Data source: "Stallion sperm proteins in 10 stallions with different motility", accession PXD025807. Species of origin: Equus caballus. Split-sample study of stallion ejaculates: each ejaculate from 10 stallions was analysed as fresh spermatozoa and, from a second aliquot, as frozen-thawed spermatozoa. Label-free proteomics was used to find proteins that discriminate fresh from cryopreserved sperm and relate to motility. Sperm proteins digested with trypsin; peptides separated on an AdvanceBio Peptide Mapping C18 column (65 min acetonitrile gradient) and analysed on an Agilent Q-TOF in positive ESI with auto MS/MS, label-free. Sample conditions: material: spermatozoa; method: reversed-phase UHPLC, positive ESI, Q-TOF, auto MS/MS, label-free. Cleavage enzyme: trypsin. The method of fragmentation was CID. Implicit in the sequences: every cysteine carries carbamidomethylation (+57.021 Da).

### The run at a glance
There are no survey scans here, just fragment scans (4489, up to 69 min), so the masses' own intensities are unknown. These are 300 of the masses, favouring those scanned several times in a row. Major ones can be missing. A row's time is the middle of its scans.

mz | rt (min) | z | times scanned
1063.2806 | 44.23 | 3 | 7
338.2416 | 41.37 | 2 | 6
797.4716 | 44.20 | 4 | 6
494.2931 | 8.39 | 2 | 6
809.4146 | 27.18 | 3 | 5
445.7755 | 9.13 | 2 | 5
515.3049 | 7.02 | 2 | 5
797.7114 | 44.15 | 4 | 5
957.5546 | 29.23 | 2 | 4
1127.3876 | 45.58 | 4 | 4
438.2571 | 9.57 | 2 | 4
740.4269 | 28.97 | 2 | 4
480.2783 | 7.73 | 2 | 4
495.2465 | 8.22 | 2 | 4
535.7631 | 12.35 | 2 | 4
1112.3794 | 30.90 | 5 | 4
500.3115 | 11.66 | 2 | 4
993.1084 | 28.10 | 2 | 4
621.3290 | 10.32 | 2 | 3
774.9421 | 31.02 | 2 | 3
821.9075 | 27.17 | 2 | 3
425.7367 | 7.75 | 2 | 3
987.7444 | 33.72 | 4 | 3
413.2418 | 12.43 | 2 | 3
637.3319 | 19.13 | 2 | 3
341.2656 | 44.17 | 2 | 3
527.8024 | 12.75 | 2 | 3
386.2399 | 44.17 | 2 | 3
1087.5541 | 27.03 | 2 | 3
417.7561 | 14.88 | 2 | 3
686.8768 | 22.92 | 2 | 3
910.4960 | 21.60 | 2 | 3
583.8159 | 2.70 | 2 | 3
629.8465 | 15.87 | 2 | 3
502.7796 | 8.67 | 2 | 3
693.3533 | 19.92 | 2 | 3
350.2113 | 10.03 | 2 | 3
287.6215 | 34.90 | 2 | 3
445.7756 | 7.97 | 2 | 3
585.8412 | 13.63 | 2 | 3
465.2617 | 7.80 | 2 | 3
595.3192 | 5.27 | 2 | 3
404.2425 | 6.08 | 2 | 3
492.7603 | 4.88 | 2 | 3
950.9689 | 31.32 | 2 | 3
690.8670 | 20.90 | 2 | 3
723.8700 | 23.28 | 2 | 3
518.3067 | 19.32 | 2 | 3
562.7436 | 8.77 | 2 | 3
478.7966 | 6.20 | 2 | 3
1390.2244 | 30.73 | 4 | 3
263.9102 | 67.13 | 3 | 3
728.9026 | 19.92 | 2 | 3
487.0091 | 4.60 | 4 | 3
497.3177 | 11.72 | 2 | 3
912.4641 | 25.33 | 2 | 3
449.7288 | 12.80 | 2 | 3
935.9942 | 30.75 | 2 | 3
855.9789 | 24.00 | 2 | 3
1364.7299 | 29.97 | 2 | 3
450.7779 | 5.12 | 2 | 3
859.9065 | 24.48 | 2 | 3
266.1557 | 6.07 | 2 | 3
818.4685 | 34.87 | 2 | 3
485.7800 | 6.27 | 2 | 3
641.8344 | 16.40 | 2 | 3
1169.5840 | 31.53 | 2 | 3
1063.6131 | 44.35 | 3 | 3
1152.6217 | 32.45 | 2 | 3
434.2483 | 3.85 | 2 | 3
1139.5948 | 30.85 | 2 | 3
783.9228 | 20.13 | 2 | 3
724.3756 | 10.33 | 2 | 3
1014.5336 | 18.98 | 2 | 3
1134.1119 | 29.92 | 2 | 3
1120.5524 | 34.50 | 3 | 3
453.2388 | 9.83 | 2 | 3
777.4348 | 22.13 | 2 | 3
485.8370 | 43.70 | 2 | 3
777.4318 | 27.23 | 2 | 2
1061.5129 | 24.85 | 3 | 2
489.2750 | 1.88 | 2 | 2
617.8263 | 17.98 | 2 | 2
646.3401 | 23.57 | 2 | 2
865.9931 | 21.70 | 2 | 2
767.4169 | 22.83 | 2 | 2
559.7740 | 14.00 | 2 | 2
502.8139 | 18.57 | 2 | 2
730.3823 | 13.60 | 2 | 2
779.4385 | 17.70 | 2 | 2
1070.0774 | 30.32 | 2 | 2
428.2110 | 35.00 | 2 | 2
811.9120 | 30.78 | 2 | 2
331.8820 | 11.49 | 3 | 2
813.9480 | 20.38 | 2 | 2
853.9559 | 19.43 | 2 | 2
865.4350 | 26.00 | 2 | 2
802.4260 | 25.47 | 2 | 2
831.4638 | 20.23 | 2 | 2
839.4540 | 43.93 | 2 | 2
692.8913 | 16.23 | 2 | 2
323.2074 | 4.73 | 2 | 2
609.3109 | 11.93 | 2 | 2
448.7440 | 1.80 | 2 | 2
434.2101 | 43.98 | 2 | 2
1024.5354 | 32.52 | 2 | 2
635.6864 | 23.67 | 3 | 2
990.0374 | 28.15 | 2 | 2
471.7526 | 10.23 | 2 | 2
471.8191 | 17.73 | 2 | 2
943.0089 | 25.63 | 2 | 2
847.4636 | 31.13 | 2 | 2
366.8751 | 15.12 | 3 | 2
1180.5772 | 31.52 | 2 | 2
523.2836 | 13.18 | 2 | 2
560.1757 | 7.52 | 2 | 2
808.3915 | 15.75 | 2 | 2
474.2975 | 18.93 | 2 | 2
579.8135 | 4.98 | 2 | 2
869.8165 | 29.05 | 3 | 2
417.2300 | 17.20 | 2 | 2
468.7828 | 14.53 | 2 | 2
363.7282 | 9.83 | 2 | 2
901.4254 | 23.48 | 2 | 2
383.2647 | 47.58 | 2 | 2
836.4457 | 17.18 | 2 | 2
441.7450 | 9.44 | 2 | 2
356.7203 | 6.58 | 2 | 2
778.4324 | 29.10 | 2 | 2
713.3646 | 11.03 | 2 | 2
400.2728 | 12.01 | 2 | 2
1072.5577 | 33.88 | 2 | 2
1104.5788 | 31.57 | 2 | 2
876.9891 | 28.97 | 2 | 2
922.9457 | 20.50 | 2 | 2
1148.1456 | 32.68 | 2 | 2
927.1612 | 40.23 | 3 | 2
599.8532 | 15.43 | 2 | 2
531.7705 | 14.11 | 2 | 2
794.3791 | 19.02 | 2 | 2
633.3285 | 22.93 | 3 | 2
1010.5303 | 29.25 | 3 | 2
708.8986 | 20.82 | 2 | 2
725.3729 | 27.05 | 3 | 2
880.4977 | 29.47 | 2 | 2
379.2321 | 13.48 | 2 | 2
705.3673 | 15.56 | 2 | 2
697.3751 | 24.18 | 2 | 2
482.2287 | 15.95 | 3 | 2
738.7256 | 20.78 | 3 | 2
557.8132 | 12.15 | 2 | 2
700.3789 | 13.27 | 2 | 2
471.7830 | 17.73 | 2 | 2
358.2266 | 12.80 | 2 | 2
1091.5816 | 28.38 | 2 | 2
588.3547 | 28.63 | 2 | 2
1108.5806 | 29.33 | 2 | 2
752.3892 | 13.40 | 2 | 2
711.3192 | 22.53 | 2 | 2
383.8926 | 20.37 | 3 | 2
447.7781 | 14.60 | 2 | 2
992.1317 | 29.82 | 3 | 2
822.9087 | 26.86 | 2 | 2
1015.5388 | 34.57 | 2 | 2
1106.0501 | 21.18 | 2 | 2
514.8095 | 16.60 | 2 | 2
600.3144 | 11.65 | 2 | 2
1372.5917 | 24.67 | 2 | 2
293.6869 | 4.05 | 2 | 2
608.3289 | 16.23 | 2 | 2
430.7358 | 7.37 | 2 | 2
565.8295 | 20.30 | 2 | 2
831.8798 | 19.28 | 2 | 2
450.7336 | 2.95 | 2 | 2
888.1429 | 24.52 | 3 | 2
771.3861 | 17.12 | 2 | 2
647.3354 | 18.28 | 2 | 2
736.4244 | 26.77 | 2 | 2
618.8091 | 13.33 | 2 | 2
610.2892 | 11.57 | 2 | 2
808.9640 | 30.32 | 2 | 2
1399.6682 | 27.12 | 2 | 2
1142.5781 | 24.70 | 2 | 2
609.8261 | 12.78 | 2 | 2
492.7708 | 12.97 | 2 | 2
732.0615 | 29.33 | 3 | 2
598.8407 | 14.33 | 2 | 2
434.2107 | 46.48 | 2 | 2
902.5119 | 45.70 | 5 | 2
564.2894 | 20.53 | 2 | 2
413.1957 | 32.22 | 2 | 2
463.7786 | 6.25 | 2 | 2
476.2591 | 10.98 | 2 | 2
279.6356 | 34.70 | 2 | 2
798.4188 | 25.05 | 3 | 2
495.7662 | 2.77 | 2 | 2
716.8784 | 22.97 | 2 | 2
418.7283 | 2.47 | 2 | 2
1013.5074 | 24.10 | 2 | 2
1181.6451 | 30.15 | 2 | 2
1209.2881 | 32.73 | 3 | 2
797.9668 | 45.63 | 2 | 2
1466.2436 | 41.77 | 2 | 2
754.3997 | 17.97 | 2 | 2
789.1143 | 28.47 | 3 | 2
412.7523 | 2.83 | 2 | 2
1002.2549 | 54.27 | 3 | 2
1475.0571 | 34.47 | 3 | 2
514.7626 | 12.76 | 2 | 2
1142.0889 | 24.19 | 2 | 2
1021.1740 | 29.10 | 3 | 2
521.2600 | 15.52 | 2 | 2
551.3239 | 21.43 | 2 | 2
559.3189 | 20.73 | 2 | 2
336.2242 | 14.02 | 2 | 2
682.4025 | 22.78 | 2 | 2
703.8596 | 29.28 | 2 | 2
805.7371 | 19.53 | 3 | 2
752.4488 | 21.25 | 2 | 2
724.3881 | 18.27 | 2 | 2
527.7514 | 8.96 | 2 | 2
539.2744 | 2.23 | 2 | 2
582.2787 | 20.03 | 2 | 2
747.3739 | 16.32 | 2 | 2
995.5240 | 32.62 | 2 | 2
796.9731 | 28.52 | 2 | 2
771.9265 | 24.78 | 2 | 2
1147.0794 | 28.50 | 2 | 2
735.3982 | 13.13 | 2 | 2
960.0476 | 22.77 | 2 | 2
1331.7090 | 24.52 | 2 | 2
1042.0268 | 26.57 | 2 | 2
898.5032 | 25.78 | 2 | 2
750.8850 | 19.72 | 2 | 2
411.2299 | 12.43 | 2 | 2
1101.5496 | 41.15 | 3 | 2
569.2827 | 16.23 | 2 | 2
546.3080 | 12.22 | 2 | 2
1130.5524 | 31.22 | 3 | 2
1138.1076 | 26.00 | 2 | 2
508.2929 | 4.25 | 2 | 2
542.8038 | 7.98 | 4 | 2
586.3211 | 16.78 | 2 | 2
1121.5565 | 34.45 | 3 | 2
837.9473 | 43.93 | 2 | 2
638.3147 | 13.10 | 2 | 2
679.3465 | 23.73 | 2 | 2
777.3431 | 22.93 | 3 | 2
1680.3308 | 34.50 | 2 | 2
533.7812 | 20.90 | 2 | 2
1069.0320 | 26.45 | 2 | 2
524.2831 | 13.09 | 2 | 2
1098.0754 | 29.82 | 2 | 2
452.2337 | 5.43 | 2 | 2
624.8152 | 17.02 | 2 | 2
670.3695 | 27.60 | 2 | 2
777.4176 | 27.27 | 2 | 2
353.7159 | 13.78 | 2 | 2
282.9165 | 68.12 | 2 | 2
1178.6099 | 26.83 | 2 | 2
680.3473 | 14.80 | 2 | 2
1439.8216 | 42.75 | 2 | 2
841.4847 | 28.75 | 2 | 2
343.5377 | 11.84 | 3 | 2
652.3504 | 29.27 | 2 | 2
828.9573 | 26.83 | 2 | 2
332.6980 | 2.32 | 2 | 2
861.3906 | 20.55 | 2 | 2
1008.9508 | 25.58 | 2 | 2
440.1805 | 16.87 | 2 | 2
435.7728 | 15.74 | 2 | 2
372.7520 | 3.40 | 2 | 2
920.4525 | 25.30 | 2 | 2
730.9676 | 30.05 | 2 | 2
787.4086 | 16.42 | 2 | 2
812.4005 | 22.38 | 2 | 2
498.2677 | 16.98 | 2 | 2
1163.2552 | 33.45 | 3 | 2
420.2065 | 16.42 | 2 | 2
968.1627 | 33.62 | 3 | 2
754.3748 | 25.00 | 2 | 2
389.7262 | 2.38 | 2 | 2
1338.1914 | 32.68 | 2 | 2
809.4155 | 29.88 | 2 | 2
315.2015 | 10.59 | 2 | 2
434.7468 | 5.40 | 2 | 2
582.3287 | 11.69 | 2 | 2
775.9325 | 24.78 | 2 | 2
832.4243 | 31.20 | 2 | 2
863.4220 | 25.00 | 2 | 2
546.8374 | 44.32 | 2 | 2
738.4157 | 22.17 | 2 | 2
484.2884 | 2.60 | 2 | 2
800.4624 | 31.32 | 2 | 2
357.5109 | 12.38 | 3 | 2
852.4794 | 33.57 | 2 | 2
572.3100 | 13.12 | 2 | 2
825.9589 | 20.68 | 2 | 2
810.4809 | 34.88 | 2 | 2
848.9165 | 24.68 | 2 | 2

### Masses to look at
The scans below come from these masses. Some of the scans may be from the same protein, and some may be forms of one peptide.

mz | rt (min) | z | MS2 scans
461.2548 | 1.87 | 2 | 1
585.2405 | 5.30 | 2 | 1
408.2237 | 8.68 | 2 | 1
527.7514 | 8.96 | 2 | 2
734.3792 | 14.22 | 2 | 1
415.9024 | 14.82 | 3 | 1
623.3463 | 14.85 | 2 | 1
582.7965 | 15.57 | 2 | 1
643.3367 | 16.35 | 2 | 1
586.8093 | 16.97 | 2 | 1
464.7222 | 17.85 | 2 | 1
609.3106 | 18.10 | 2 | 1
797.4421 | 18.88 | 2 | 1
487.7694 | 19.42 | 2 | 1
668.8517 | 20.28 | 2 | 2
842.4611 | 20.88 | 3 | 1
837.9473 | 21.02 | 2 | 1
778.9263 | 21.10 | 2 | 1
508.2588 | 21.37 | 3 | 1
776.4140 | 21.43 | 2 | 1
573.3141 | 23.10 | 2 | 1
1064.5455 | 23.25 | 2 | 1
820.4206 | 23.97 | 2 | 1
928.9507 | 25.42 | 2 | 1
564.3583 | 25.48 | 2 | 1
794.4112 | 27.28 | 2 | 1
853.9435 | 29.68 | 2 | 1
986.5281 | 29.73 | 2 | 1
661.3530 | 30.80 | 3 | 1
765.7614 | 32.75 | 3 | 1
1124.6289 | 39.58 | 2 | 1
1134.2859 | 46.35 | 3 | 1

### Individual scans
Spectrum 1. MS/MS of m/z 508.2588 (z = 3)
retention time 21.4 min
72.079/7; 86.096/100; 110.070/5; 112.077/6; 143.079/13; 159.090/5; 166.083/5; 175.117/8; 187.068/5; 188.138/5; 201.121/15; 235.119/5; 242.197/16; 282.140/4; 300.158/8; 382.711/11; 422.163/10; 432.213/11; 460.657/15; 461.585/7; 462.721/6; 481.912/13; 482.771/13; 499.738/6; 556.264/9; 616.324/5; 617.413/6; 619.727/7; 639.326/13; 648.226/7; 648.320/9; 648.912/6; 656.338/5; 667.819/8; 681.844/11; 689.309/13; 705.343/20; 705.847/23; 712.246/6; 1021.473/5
Ions assigned: 462.72 = y7(2+); 705.34 = y11(2+); 300.16 = b3; 639.33 = y5-17; 282.14 = b3-18; 201.12 = a2; 86.10 = imm. L/I; 110.07 = imm. H; 159.09 = imm. W; 705.85 = y11(2+)+i
Top hit: LDALWHMPHFQK
Confidence: high

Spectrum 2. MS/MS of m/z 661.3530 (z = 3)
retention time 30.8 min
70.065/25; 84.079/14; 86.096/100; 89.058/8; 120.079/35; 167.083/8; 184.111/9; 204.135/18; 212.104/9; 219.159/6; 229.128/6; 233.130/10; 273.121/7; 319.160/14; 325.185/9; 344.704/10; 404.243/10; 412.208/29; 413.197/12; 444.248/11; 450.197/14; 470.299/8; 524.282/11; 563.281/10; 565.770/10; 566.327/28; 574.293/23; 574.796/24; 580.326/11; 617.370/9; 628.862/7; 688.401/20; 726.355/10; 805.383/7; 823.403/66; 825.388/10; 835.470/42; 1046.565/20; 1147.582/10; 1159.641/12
Ions assigned: 204.14 = y2; 319.16 = y3; 450.20 = y4; 563.28 = y5; 726.36 = y6; 823.40 = y7; 412.21 = y7(2+); 1147.58 = y10; 574.29 = y10(2+); 617.37 = b5; 688.40 = b6; 344.70 = b6(2+); 835.47 = b7; 1046.57 = b9; 1159.64 = b10; 580.33 = b10(2+); 628.86 = b11(2+); 805.38 = y7-18; 565.77 = y10-17(2+); 212.10 = internal PN; 325.19 = internal PNL; 470.30 = internal KLDL; 70.07 = imm. P; 86.10 = imm. L/I; 120.08 = imm. F; 574.80 = y10(2+)+i
Top hit: FKLDLAFPNLPYLMDGK
Confidence: very high

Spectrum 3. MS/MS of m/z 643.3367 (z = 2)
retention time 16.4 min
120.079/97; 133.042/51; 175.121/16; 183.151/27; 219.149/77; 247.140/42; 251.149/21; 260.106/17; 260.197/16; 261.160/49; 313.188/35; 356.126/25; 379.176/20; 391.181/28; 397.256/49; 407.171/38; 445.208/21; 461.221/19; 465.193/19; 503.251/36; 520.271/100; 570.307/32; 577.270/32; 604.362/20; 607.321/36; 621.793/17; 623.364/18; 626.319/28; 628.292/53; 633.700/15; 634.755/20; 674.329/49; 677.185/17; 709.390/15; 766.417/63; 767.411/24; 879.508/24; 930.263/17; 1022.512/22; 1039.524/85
Ions assigned: 260.20 = y2; 397.26 = y3; 709.39 = y6; 766.42 = y7; 879.51 = y8; 1039.52 = y9; 520.27 = y9(2+); 247.14 = b2; 407.17 = b3; 577.27 = b5; 1022.51 = y9-17; 219.15 = a2; 379.18 = a3; 251.15 = internal HL; 260.11 = internal VC; 120.08 = imm. F; 133.04 = imm. C(cam)
Top hit: FVCLGSPQHLK
Confidence: very high

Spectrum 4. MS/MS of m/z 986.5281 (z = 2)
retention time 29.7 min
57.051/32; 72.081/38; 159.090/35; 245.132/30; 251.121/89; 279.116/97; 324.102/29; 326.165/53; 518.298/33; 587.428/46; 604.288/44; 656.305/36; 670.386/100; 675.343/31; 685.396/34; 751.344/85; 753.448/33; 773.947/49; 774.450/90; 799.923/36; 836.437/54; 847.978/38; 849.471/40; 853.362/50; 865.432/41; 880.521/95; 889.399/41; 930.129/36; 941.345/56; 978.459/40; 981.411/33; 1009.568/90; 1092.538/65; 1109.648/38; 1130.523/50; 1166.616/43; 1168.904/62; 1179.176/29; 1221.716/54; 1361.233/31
Ions assigned: 670.39 = y7; 880.52 = y9; 1009.57 = y10; 1221.72 = y12; 773.95 = y15(2+); 279.12 = b2; 751.34 = b6; 1092.54 = b9; 251.12 = a2; 72.08 = imm. V; 774.45 = y15(2+)+i
Top hit: FMFPEVIVEPIPVGQAAK
Confidence: high

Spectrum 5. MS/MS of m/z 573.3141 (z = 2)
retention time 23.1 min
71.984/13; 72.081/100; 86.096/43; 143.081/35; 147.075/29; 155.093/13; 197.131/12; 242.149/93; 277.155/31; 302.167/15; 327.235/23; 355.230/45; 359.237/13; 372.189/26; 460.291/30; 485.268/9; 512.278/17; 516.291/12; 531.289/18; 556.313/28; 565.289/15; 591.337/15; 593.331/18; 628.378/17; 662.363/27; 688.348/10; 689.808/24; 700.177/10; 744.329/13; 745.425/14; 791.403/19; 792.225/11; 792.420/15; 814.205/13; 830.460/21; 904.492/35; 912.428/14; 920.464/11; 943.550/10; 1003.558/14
Ions assigned: 359.24 = y3; 460.29 = y4; 591.34 = y5; 662.36 = y6; 791.40 = y7; 904.49 = y8; 1003.56 = y9; 143.08 = b2; 242.15 = b3; 355.23 = b4; 327.24 = a4; 72.08 = imm. V; 86.10 = imm. L/I
Top hit: AAVLEAMTALR
Confidence: high

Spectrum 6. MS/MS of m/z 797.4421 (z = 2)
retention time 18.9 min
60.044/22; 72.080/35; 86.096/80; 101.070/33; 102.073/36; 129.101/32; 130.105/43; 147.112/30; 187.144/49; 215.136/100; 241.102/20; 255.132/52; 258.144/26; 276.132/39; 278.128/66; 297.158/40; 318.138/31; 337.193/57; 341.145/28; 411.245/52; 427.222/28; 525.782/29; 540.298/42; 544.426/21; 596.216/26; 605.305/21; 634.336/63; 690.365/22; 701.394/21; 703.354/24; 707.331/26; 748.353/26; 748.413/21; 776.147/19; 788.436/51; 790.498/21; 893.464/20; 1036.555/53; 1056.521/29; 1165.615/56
Ions assigned: 701.39 = y5; 1036.56 = y8; 690.37 = y11(2+); 215.14 = b2; 893.46 = b8; 1056.52 = b9; 540.30 = b5-18; 187.14 = a2; 86.10 = imm. L/I
Top hit: TLITEPTHYLIHR
Confidence: high

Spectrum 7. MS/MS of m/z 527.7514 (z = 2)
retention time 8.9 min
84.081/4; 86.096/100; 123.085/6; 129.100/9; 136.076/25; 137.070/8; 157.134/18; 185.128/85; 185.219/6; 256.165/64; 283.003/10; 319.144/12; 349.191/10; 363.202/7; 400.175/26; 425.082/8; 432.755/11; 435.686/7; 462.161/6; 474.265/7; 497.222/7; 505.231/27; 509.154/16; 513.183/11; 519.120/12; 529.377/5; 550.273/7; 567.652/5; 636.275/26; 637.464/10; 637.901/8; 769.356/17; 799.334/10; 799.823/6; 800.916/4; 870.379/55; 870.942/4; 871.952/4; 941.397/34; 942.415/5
Ions assigned: 505.23 = y4; 636.28 = y5; 799.33 = y6; 400.18 = y6(2+); 870.38 = y7; 435.69 = y7(2+); 941.40 = y8; 185.13 = b2; 256.17 = b3; 550.27 = b5; 157.13 = a2; 462.16 = internal MQSD; 86.10 = imm. L/I; 136.08 = imm. Y
Top hit: IAAYMQSDR
Confidence: very high

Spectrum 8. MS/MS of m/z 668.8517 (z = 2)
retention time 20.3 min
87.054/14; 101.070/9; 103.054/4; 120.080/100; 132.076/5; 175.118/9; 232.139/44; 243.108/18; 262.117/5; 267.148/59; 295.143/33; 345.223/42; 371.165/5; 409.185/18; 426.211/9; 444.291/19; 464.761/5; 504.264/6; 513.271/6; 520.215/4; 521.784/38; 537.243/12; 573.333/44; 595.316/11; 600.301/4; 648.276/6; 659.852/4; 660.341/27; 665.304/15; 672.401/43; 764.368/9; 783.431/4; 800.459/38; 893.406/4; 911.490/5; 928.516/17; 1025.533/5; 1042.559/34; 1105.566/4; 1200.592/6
Ions assigned: 175.12 = y1; 232.14 = y2; 345.22 = y3; 444.29 = y4; 573.33 = y5; 672.40 = y6; 800.46 = y7; 928.52 = y8; 464.76 = y8(2+); 1042.56 = y9; 521.78 = y9(2+); 595.32 = y10(2+); 295.14 = b2; 409.19 = b3; 537.24 = b4; 665.30 = b5; 764.37 = b6; 893.41 = b7; 1105.57 = b9; 783.43 = y7-17; 911.49 = y8-17; 1025.53 = y9-17; 513.27 = y9-17(2+); 520.22 = b4-17; 648.28 = b5-17; 267.15 = a2; 659.85 = precursor-18(2+); 660.34 = precursor-17(2+); 243.11 = internal NQ; 262.12 = internal FN; 371.17 = internal NQQ; 87.05 = imm. N; 101.07 = imm. Q; 120.08 = imm. F
Top hit: FFNQQVEVLGR
Confidence: very high

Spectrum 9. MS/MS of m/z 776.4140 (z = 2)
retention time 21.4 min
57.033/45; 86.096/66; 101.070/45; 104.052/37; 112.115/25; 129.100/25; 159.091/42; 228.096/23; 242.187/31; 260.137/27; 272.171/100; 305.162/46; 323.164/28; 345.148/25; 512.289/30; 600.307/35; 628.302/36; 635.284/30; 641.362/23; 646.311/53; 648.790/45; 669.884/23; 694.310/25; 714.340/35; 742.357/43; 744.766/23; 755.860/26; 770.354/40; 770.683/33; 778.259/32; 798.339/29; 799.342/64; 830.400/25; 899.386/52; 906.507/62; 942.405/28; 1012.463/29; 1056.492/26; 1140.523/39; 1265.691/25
Ions assigned: 272.17 = y2; 906.51 = y8; 646.31 = b6; 628.30 = b6-18; 260.14 = a2; 86.10 = imm. L/I; 159.09 = imm. W
Top hit: TWGTSLPLSSLHPR
Confidence: low

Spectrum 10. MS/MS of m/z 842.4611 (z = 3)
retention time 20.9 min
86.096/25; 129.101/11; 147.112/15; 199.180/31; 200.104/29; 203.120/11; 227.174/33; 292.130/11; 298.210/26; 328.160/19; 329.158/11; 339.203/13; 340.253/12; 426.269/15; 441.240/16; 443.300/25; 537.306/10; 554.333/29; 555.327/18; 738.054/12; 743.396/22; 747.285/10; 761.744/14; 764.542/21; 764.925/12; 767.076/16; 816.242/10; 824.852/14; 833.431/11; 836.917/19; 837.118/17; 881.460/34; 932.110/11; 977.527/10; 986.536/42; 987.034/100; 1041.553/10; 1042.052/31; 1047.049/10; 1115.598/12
Ions assigned: 147.11 = y1; 881.46 = y16(2+); 986.54 = y18(2+); 743.40 = y20(3+); 767.08 = y21(3+); 227.17 = b2; 298.21 = b3; 426.27 = b4; 554.33 = b5; 129.10 = y1-18; 977.53 = y18-18(2+); 1041.55 = y19-18(2+); 1042.05 = y19-17(2+); 537.31 = b5-17; 764.93 = b14-18(2+); 199.18 = a2; 200.10 = internal AQ; 328.16 = internal AQQ; 339.20 = internal QPL; 86.10 = imm. L/I
Top hit: LLAQQPLPVHQPHSLVSEGFTVK
Confidence: high

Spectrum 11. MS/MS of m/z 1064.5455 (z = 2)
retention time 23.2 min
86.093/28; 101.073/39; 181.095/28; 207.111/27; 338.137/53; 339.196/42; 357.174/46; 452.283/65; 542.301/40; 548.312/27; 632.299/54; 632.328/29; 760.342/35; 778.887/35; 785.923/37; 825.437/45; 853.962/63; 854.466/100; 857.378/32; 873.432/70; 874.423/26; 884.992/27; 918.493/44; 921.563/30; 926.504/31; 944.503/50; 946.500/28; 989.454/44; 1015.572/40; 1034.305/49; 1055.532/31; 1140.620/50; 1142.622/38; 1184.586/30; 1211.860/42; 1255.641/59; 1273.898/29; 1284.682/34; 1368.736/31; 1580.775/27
Ions assigned: 548.31 = y5; 944.50 = y9; 1140.62 = y11; 1255.64 = y12; 1368.74 = y13; 853.96 = y16(2+); 918.49 = y17(2+); 632.30 = b5; 760.34 = b6; 873.43 = b7; 1184.59 = b10; 1580.78 = b14; 926.50 = y9-18; 1055.53 = precursor-18(2+); 357.17 = internal QLD; 452.28 = internal PLQL; 854.47 = y16(2+)+i
Top hit: YEEPLQLDPVPADLSTNVK
Confidence: high

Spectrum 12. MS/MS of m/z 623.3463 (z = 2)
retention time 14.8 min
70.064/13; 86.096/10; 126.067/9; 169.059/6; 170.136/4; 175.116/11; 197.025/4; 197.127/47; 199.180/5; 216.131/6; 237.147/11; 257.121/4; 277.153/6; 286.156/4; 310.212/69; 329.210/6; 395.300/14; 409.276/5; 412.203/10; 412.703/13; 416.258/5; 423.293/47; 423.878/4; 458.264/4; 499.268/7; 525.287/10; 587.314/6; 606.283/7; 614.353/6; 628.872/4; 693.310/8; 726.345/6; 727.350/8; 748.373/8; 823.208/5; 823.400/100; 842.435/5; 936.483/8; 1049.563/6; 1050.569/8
Ions assigned: 175.12 = y1; 726.35 = y6; 823.40 = y7; 412.20 = y7(2+); 936.48 = y8; 1049.56 = y9; 525.29 = y9(2+); 197.13 = b2; 310.21 = b3; 423.29 = b4; 395.30 = a4; 70.06 = imm. P; 86.10 = imm. L/I
Top hit: PVLIPPTEHSR
Confidence: very high

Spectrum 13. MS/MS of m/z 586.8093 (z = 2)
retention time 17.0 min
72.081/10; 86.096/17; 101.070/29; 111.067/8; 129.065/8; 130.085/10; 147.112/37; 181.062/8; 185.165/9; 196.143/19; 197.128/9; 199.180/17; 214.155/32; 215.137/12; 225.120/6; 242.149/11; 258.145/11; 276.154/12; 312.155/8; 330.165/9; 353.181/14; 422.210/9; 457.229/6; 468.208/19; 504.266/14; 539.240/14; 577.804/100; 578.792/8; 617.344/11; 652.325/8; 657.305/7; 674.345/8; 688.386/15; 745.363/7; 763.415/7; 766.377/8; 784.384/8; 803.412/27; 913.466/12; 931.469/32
Ions assigned: 147.11 = y1; 276.15 = y2; 504.27 = y4; 617.34 = y5; 688.39 = y6; 803.41 = y7; 931.47 = y8; 242.15 = b2; 784.38 = b7; 130.09 = y1-17; 258.15 = y2-18; 913.47 = y8-18; 457.23 = y8-18(2+); 225.12 = b2-17; 353.18 = b3-17; 468.21 = b4-17; 539.24 = b5-17; 652.33 = b6-17; 766.38 = b7-18; 101.07 = a1; 214.16 = a2; 577.80 = precursor-18(2+); 86.10 = imm. L/I
Top hit: QIQDAIDLEK
Confidence: very high

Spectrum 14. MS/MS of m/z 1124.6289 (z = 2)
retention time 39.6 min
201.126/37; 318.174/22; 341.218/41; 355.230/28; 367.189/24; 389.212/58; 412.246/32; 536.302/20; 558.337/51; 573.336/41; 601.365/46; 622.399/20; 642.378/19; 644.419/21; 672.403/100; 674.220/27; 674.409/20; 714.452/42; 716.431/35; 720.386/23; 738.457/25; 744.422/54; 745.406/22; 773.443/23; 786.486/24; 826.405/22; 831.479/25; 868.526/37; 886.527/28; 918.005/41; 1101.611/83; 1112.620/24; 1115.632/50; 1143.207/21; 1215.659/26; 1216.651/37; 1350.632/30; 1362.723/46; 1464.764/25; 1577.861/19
Ions assigned: 558.34 = y5; 744.42 = y6; 1101.61 = y9; 1215.66 = y10; 1362.72 = y11; 318.17 = b3; 389.21 = b4; 601.37 = b6; 672.40 = b7; 886.53 = b9; 868.53 = b9-18; 1115.63 = precursor-18(2+); 341.22 = internal VAAV; 355.23 = internal AAVL
Top hit: FVAAVLAITFNPLFWNVVAR
Confidence: high

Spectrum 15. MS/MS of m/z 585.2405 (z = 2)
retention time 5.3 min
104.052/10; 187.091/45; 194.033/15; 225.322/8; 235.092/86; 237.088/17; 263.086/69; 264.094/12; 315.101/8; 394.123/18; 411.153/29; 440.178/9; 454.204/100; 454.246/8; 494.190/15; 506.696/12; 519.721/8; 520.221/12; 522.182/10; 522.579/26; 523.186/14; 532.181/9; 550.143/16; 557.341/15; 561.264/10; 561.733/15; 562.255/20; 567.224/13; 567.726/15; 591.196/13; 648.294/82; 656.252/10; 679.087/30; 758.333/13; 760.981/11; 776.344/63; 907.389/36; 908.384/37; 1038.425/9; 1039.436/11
Ions assigned: 561.26 = y5; 648.29 = y6; 776.34 = y7; 907.39 = y8; 454.20 = y8(2+); 1038.43 = y9; 519.72 = y9(2+); 263.09 = b2; 394.12 = b3; 522.18 = b4; 758.33 = y7-18; 591.20 = b5-18; 235.09 = a2; 494.19 = a4; 104.05 = imm. M; 908.38 = y8+i; 1039.44 = y9+i
Top hit: MMMQSGEAER
Confidence: very high

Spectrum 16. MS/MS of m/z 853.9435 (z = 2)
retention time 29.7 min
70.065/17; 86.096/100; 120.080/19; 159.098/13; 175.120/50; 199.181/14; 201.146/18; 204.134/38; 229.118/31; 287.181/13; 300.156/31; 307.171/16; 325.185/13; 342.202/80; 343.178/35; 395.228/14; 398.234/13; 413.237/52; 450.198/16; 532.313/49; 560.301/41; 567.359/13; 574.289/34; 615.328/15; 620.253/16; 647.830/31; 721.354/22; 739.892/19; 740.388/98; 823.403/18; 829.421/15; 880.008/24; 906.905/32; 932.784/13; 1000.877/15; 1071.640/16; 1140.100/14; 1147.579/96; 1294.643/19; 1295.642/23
Compared with scan 2, the neutral mass is about 275.16 Da lighter. Recurring here: scan 2's y2, y4, y7, y10 and y10(2+). Shifted by that mass: scan 2's b5 to 342.20 (b3 here), b6 to 413.24 (b4 here), b7 to 560.30 (b5 here).
Ions assigned: 204.13 = y2; 450.20 = y4; 823.40 = y7; 1147.58 = y10; 574.29 = y10(2+); 1294.64 = y11; 647.83 = y11(2+); 739.89 = y13(2+); 229.12 = b2; 342.20 = b3; 413.24 = b4; 560.30 = b5; 395.23 = b4-18; 532.31 = a5; 300.16 = internal DLA; 325.19 = internal PNL; 70.07 = imm. P; 86.10 = imm. L/I; 120.08 = imm. F; 1295.64 = y11+i
Top hit: LDLAFPNLPYLMDGK
Confidence: very high

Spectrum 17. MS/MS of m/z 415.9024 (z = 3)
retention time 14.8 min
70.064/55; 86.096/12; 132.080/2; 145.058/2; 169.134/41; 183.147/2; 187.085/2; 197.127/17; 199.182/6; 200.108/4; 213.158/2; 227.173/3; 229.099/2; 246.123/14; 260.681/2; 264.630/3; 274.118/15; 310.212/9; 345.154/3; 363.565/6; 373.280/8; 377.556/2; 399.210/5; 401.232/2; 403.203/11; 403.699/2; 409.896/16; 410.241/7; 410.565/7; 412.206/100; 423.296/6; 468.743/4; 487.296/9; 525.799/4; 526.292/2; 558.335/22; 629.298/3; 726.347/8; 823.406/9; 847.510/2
Same neutral mass as scan 12, in a different charge state and at about the same time. Recurring here: that scan's b2, b3, b4, y6, y7 and y7(2+).
Ions assigned: 399.21 = y3; 200.11 = y3(2+); 264.63 = y4(2+); 629.30 = y5; 726.35 = y6; 823.41 = y7; 412.21 = y7(2+); 468.74 = y8(2+); 197.13 = b2; 310.21 = b3; 423.30 = b4; 403.20 = y7-18(2+); 169.13 = a2; 409.90 = precursor-18(3+); 213.16 = internal VL; 227.17 = internal LI; 70.06 = imm. P; 86.10 = imm. L/I
Top hit: PVLIPPTEHSR
Confidence: very high

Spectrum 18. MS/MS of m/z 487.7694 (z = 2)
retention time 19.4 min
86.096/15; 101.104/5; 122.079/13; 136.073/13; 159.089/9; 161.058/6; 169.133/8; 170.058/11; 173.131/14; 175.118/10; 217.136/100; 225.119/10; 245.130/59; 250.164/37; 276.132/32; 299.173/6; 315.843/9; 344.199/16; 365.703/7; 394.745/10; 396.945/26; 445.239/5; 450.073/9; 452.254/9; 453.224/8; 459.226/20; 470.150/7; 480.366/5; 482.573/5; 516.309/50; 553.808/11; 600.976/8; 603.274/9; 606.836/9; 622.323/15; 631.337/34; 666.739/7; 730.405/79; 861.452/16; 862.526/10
Ions assigned: 175.12 = y1; 516.31 = y4; 631.34 = y5; 730.41 = y6; 365.70 = y6(2+); 861.45 = y7; 245.13 = b2; 344.20 = b3; 459.23 = b4; 217.14 = a2; 86.10 = imm. L/I
Top hit: LMVDEIVR
Confidence: very high

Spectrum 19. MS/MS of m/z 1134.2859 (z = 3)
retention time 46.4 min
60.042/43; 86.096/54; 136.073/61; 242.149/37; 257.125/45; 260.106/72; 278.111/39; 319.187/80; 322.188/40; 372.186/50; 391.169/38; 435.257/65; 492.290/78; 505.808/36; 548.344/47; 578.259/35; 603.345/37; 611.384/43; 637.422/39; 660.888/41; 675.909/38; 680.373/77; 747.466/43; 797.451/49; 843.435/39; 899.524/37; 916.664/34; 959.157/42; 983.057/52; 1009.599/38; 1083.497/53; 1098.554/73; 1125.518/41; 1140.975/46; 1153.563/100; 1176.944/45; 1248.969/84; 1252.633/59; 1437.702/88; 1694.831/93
Ions assigned: 322.19 = y2; 492.29 = y4; 680.37 = y6; 843.44 = y7; 1153.56 = y9; 1252.63 = y10; 1437.70 = y12; 1694.83 = y15; 1009.60 = b9; 435.26 = b4-17; 548.34 = b5-17; 747.47 = b7-18; 242.15 = internal LQ; 257.13 = internal QQ; 372.19 = internal SGIN; 637.42 = internal PIIISI; 86.10 = imm. L/I; 136.07 = imm. Y
Top hit: QPIIISIMLQLSQQLSGINAVFYYSTGIFR
Confidence: high

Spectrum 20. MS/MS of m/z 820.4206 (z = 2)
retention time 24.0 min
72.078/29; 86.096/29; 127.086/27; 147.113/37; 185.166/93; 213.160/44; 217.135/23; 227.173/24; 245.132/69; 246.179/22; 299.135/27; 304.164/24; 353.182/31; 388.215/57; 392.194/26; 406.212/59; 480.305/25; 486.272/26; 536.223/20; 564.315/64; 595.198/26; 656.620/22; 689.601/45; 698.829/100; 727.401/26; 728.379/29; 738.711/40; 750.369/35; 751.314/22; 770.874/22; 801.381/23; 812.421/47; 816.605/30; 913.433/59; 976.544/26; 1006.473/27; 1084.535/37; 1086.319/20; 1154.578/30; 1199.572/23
Ions assigned: 147.11 = y1; 246.18 = y2; 406.21 = y3; 1199.57 = y9; 770.87 = y12(2+); 976.54 = b8; 72.08 = imm. V; 86.10 = imm. L/I
Top hit: VPMIIVHWEECVK
Confidence: moderate

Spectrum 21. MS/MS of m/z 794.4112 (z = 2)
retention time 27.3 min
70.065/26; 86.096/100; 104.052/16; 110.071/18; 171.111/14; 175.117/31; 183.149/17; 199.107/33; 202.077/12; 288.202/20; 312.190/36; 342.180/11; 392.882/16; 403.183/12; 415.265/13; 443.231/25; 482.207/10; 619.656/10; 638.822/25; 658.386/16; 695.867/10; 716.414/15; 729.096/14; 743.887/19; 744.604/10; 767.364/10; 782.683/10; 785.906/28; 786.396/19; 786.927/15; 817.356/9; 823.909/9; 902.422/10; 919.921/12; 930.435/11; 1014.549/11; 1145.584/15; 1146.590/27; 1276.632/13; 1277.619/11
Ions assigned: 175.12 = y1; 288.20 = y2; 658.39 = y5; 1014.55 = y8; 1145.58 = y9; 1276.63 = y10; 638.82 = y10(2+); 743.89 = y12(2+); 199.11 = b2; 312.19 = b3; 443.23 = b4; 817.36 = b7; 930.44 = b8; 171.11 = a2; 785.91 = precursor-17(2+); 342.18 = internal PIM; 70.07 = imm. P; 86.10 = imm. L/I; 104.05 = imm. M
Top hit: TPIMMENIQELIR
Confidence: very high

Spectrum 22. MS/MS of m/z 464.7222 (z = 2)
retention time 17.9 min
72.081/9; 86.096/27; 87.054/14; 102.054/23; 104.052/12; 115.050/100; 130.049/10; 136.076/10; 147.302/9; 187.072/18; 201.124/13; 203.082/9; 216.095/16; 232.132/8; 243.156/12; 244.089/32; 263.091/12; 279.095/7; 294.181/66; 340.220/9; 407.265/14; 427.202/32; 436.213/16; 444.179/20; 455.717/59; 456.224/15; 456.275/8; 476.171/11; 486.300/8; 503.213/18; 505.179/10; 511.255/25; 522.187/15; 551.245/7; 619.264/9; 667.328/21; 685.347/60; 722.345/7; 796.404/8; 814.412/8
Ions assigned: 294.18 = y2; 407.27 = y3; 685.35 = y5; 814.41 = y6; 436.21 = y7(2+); 115.05 = b2; 244.09 = b3; 522.19 = b5; 427.20 = y7-18(2+); 87.05 = a2; 216.10 = a3; 455.72 = precursor-18(2+); 187.07 = internal GE; 279.10 = internal YD; 86.10 = imm. L/I; 102.05 = imm. E; 136.08 = imm. Y
Top hit: GGEYDIFK
Confidence: high

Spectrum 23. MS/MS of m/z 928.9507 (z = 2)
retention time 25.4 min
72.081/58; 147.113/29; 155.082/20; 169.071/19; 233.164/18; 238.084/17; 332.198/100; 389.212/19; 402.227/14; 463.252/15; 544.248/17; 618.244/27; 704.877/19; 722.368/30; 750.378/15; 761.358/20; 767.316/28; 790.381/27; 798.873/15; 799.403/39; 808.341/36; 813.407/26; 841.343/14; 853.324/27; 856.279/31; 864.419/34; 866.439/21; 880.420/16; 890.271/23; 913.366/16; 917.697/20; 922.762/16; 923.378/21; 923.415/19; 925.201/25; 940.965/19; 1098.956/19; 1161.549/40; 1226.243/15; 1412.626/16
Ions assigned: 147.11 = y1; 750.38 = y7; 864.42 = y9; 1412.63 = y14; 798.87 = y16(2+); 332.20 = b3; 880.42 = b8; 790.38 = y8-17; 233.16 = a2
Top hit: FLALGCSMLGGSLNSAMK
Confidence: high

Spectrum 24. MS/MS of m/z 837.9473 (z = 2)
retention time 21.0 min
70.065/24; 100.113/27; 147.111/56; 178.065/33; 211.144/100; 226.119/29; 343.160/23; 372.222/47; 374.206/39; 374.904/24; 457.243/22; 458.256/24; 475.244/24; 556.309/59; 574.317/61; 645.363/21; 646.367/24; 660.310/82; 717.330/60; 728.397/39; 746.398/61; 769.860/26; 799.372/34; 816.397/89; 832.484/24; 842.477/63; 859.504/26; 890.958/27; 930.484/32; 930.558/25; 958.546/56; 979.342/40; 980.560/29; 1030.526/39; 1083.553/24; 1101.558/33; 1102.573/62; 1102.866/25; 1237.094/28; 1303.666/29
Ions assigned: 147.11 = y1; 372.22 = y3; 660.31 = y5; 717.33 = y6; 816.40 = y7; 1030.53 = y9; 1101.56 = y10; 211.14 = b2; 374.21 = b3; 475.24 = b4; 574.32 = b5; 645.36 = b6; 746.40 = b7; 859.50 = b8; 958.55 = b9; 1303.67 = b12; 799.37 = y7-17; 1083.55 = y10-18; 457.24 = b4-18; 556.31 = b5-18; 728.40 = b7-18; 930.56 = a9; 226.12 = internal QP; 70.07 = imm. P
Top hit: PIYTVATIVGCQPQK
Confidence: very high

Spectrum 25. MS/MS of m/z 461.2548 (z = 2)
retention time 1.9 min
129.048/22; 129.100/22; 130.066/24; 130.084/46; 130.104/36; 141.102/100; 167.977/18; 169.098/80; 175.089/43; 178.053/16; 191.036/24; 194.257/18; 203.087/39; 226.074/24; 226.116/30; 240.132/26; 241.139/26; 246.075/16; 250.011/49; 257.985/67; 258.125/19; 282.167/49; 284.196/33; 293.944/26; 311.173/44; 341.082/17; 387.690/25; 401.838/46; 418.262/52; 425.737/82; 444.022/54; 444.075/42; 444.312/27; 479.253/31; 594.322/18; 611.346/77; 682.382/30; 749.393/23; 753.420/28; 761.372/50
Ions assigned: 611.35 = y6; 682.38 = y7; 753.42 = y8; 425.74 = y9(2+); 169.10 = b2; 240.13 = b3; 311.17 = b4; 479.25 = b6; 129.10 = y1-18; 130.08 = y1-17; 594.32 = y6-17; 141.10 = a2
Top hit: APAAPAAPQK
Confidence: high

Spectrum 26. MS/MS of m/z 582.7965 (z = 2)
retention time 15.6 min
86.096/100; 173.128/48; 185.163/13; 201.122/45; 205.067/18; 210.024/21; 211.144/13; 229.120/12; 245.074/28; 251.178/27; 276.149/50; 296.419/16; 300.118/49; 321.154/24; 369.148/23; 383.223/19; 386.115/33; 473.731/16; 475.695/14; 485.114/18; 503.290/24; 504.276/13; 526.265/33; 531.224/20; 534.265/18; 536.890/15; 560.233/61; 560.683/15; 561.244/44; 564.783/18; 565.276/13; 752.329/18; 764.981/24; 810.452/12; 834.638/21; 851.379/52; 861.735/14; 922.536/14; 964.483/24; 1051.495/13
Ions assigned: no ion series assigned
Top hit: no confident match

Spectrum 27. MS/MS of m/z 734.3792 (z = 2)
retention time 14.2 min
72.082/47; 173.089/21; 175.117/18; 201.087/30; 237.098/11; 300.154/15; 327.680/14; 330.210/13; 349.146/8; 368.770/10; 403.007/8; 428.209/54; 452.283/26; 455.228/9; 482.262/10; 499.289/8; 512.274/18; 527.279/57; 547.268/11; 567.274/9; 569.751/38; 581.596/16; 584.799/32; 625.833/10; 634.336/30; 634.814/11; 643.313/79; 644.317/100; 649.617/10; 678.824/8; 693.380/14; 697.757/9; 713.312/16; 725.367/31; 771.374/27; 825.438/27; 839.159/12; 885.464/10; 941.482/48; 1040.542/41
Ions assigned: 175.12 = y1; 643.31 = y6; 771.37 = y7; 941.48 = y9; 1040.54 = y10; 584.80 = y11(2+); 634.34 = y12(2+); 201.09 = b2; 300.15 = b3; 428.21 = b4; 527.28 = b5; 825.44 = b8; 512.27 = y10-17(2+); 625.83 = y12-17(2+); 567.27 = b6-17; 173.09 = a2; 725.37 = precursor-18(2+); 72.08 = imm. V
Top hit: AEVQVGLQPGQGER
Confidence: very high

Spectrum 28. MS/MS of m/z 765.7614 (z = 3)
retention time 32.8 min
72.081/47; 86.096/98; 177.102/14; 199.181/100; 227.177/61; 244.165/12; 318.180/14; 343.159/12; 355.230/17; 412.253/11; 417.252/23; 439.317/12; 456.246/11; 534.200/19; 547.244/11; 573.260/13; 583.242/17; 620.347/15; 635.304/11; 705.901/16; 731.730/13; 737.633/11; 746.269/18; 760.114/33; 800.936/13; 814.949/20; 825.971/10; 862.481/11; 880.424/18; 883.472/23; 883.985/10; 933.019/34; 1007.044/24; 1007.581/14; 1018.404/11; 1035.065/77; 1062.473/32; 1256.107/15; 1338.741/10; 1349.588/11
Ions assigned: 244.17 = y2; 620.35 = y11(2+); 1338.74 = y12; 825.97 = y15(2+); 883.47 = y16(2+); 933.02 = y17(2+); 1035.07 = y19(2+); 227.18 = b2; 199.18 = a2; 318.18 = internal IGF; 343.16 = internal VDQ; 412.25 = internal QLAV; 417.25 = internal IGFV; 456.25 = internal VDQL; 72.08 = imm. V; 86.10 = imm. L/I
Top hit: LIGFVDQLAVHFSQVGNLIPK
Confidence: high

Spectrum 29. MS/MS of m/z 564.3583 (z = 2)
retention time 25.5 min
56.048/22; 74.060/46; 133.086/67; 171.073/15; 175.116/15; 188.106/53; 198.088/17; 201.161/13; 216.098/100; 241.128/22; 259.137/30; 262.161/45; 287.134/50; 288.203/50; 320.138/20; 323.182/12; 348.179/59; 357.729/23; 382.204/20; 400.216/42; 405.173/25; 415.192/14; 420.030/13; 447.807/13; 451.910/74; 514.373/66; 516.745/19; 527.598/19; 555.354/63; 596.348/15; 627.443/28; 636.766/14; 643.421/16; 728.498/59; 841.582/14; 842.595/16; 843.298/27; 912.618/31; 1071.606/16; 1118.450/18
Ions assigned: 175.12 = y1; 288.20 = y2; 514.37 = y4; 627.44 = y5; 728.50 = y6; 841.58 = y7; 912.62 = y8; 216.10 = b2; 287.13 = b3; 400.22 = b4; 447.81 = y8-18(2+); 198.09 = b2-18; 382.20 = b4-18; 596.35 = b6-18; 188.11 = a2; 259.14 = a3; 555.35 = precursor-18(2+); 74.06 = imm. T
Top hit: NTALTIILIR
Confidence: very high

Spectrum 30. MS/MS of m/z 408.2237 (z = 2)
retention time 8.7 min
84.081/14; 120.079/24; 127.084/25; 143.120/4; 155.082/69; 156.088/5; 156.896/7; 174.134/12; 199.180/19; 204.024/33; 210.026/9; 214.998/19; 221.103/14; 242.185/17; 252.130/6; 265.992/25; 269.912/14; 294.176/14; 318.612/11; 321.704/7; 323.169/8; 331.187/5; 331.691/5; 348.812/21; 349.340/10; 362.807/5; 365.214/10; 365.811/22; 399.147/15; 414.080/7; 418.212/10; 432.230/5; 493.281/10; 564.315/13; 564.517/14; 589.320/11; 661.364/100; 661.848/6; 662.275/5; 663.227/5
Ions assigned: 294.18 = y2; 365.21 = y3; 493.28 = y5; 564.32 = y6; 661.36 = y7; 331.19 = y7(2+); 155.08 = b2; 252.13 = b3; 323.17 = b4; 84.08 = imm. K-17; 120.08 = imm. F
Top hit: GPPAAGAFK
Confidence: high

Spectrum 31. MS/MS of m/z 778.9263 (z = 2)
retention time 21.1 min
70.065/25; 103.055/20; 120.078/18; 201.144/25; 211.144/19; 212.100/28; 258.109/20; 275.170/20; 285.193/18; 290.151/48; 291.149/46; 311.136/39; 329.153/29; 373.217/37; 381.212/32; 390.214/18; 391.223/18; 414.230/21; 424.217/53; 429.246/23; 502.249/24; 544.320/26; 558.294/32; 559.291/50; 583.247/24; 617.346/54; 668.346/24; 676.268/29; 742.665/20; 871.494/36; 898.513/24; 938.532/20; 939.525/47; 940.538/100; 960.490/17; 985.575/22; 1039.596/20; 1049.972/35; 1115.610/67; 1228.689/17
Ions assigned: 373.22 = y3; 871.49 = y8; 1115.61 = y10; 1228.69 = y11; 258.11 = b2; 311.14 = b3-18; 424.22 = b4-18; 668.35 = b6-18; 70.07 = imm. P
Top hit: EQALMIQTVGITPR
Confidence: high

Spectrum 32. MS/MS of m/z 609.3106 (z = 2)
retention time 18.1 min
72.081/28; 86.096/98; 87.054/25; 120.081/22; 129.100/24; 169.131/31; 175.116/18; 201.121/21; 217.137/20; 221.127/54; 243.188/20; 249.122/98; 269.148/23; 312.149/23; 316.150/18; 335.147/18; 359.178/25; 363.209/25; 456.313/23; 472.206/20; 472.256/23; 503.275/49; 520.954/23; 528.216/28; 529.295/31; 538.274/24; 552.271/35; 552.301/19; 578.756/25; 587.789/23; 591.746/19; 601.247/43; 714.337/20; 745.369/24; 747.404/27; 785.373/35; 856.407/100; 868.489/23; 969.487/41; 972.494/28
Ions assigned: 175.12 = y1; 335.15 = y2; 472.21 = y3; 601.25 = y4; 714.34 = y5; 785.37 = y6; 856.41 = y7; 969.49 = y8; 249.12 = b2; 221.13 = a2; 86.10 = imm. L/I; 120.08 = imm. F
Top hit: TFIAALEHCR
Confidence: very high

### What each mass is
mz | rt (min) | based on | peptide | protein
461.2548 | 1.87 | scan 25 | APAAPAAPQK | GARIN5B
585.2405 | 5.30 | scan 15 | MMMQSGEAER | SLC25A31
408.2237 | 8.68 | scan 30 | GPPAAGAFK | PACRG
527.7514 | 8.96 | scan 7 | IAAYMQSDR | Glutathione S-transferase (A0A9L0SB09)
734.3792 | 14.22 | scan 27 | AEVQVGLQPGQGER | ARMT1
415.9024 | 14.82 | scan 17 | PVLIPPTEHSR | CCDC105
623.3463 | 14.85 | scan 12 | PVLIPPTEHSR | CCDC105
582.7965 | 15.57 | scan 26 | unassigned | -
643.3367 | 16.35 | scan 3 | FVCLGSPQHLK | ABCA14
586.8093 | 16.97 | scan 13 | QIQDAIDLEK | ATP5PB
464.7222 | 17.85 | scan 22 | GGEYDIFK | GARIN3
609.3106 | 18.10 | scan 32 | TFIAALEHCR | SPACA9
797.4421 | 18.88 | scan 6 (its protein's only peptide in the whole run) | TLITEPTHYLIHR | FSIP2 (rests on one peptide)
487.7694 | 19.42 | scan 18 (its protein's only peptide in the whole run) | LMVDEIVR | MNS1 (rests on one peptide)
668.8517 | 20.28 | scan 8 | FFNQQVEVLGR | ZPBP
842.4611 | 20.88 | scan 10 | LLAQQPLPVHQPHSLVSEGFTVK | PACRG
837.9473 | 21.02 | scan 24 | PIYTVATIVGCQPQK | Actin like 9 (A0A3Q2HAZ2)
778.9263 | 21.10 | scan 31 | EQALMIQTVGITPR | AK8
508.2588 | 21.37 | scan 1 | LDALWHMPHFQK | CFAP77
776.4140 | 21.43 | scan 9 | TWGTSLPLSSLHPR (uncertain) | PRSS54, if the peptide is right
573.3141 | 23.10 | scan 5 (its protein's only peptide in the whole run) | AAVLEAMTALR | ALAD (rests on one peptide)
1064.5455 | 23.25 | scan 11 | YEEPLQLDPVPADLSTNVK | Fibrous sheath CABYR binding protein (A0A9L0TGR2)
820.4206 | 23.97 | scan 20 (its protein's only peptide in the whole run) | VPMIIVHWEECVK (uncertain) | PRSS55, if the peptide is right (rests on one peptide)
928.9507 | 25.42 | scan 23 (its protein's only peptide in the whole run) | FLALGCSMLGGSLNSAMK | ROPN1L (rests on one peptide)
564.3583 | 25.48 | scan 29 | NTALTIILIR | SLC9B1
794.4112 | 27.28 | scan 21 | TPIMMENIQELIR | ACRBP
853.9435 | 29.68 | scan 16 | LDLAFPNLPYLMDGK | Glutathione S-transferase (A0A9L0SB09)
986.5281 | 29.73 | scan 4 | FMFPEVIVEPIPVGQAAK | NME5
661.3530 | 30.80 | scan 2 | FKLDLAFPNLPYLMDGK | Glutathione S-transferase (A0A9L0SB09)
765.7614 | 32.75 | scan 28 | LIGFVDQLAVHFSQVGNLIPK | DNAI1
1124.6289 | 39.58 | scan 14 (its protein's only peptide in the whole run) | FVAAVLAITFNPLFWNVVAR | PEMT (rests on one peptide)
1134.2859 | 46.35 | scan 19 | QPIIISIMLQLSQQLSGINAVFYYSTGIFR | SLC2A3

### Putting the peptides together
- Scans 2, 7 and 16: 3 peptides of Glutathione S-transferase (A0A9L0SB09). These scans cover residues 98-114 and 241-249 of its 268 residues.
- Scans 10 and 30: 2 peptides of Parkin coregulated (PACRG, A0A3Q2HYS0). These scans cover residues 23-45 and 55-63 of its 253 residues.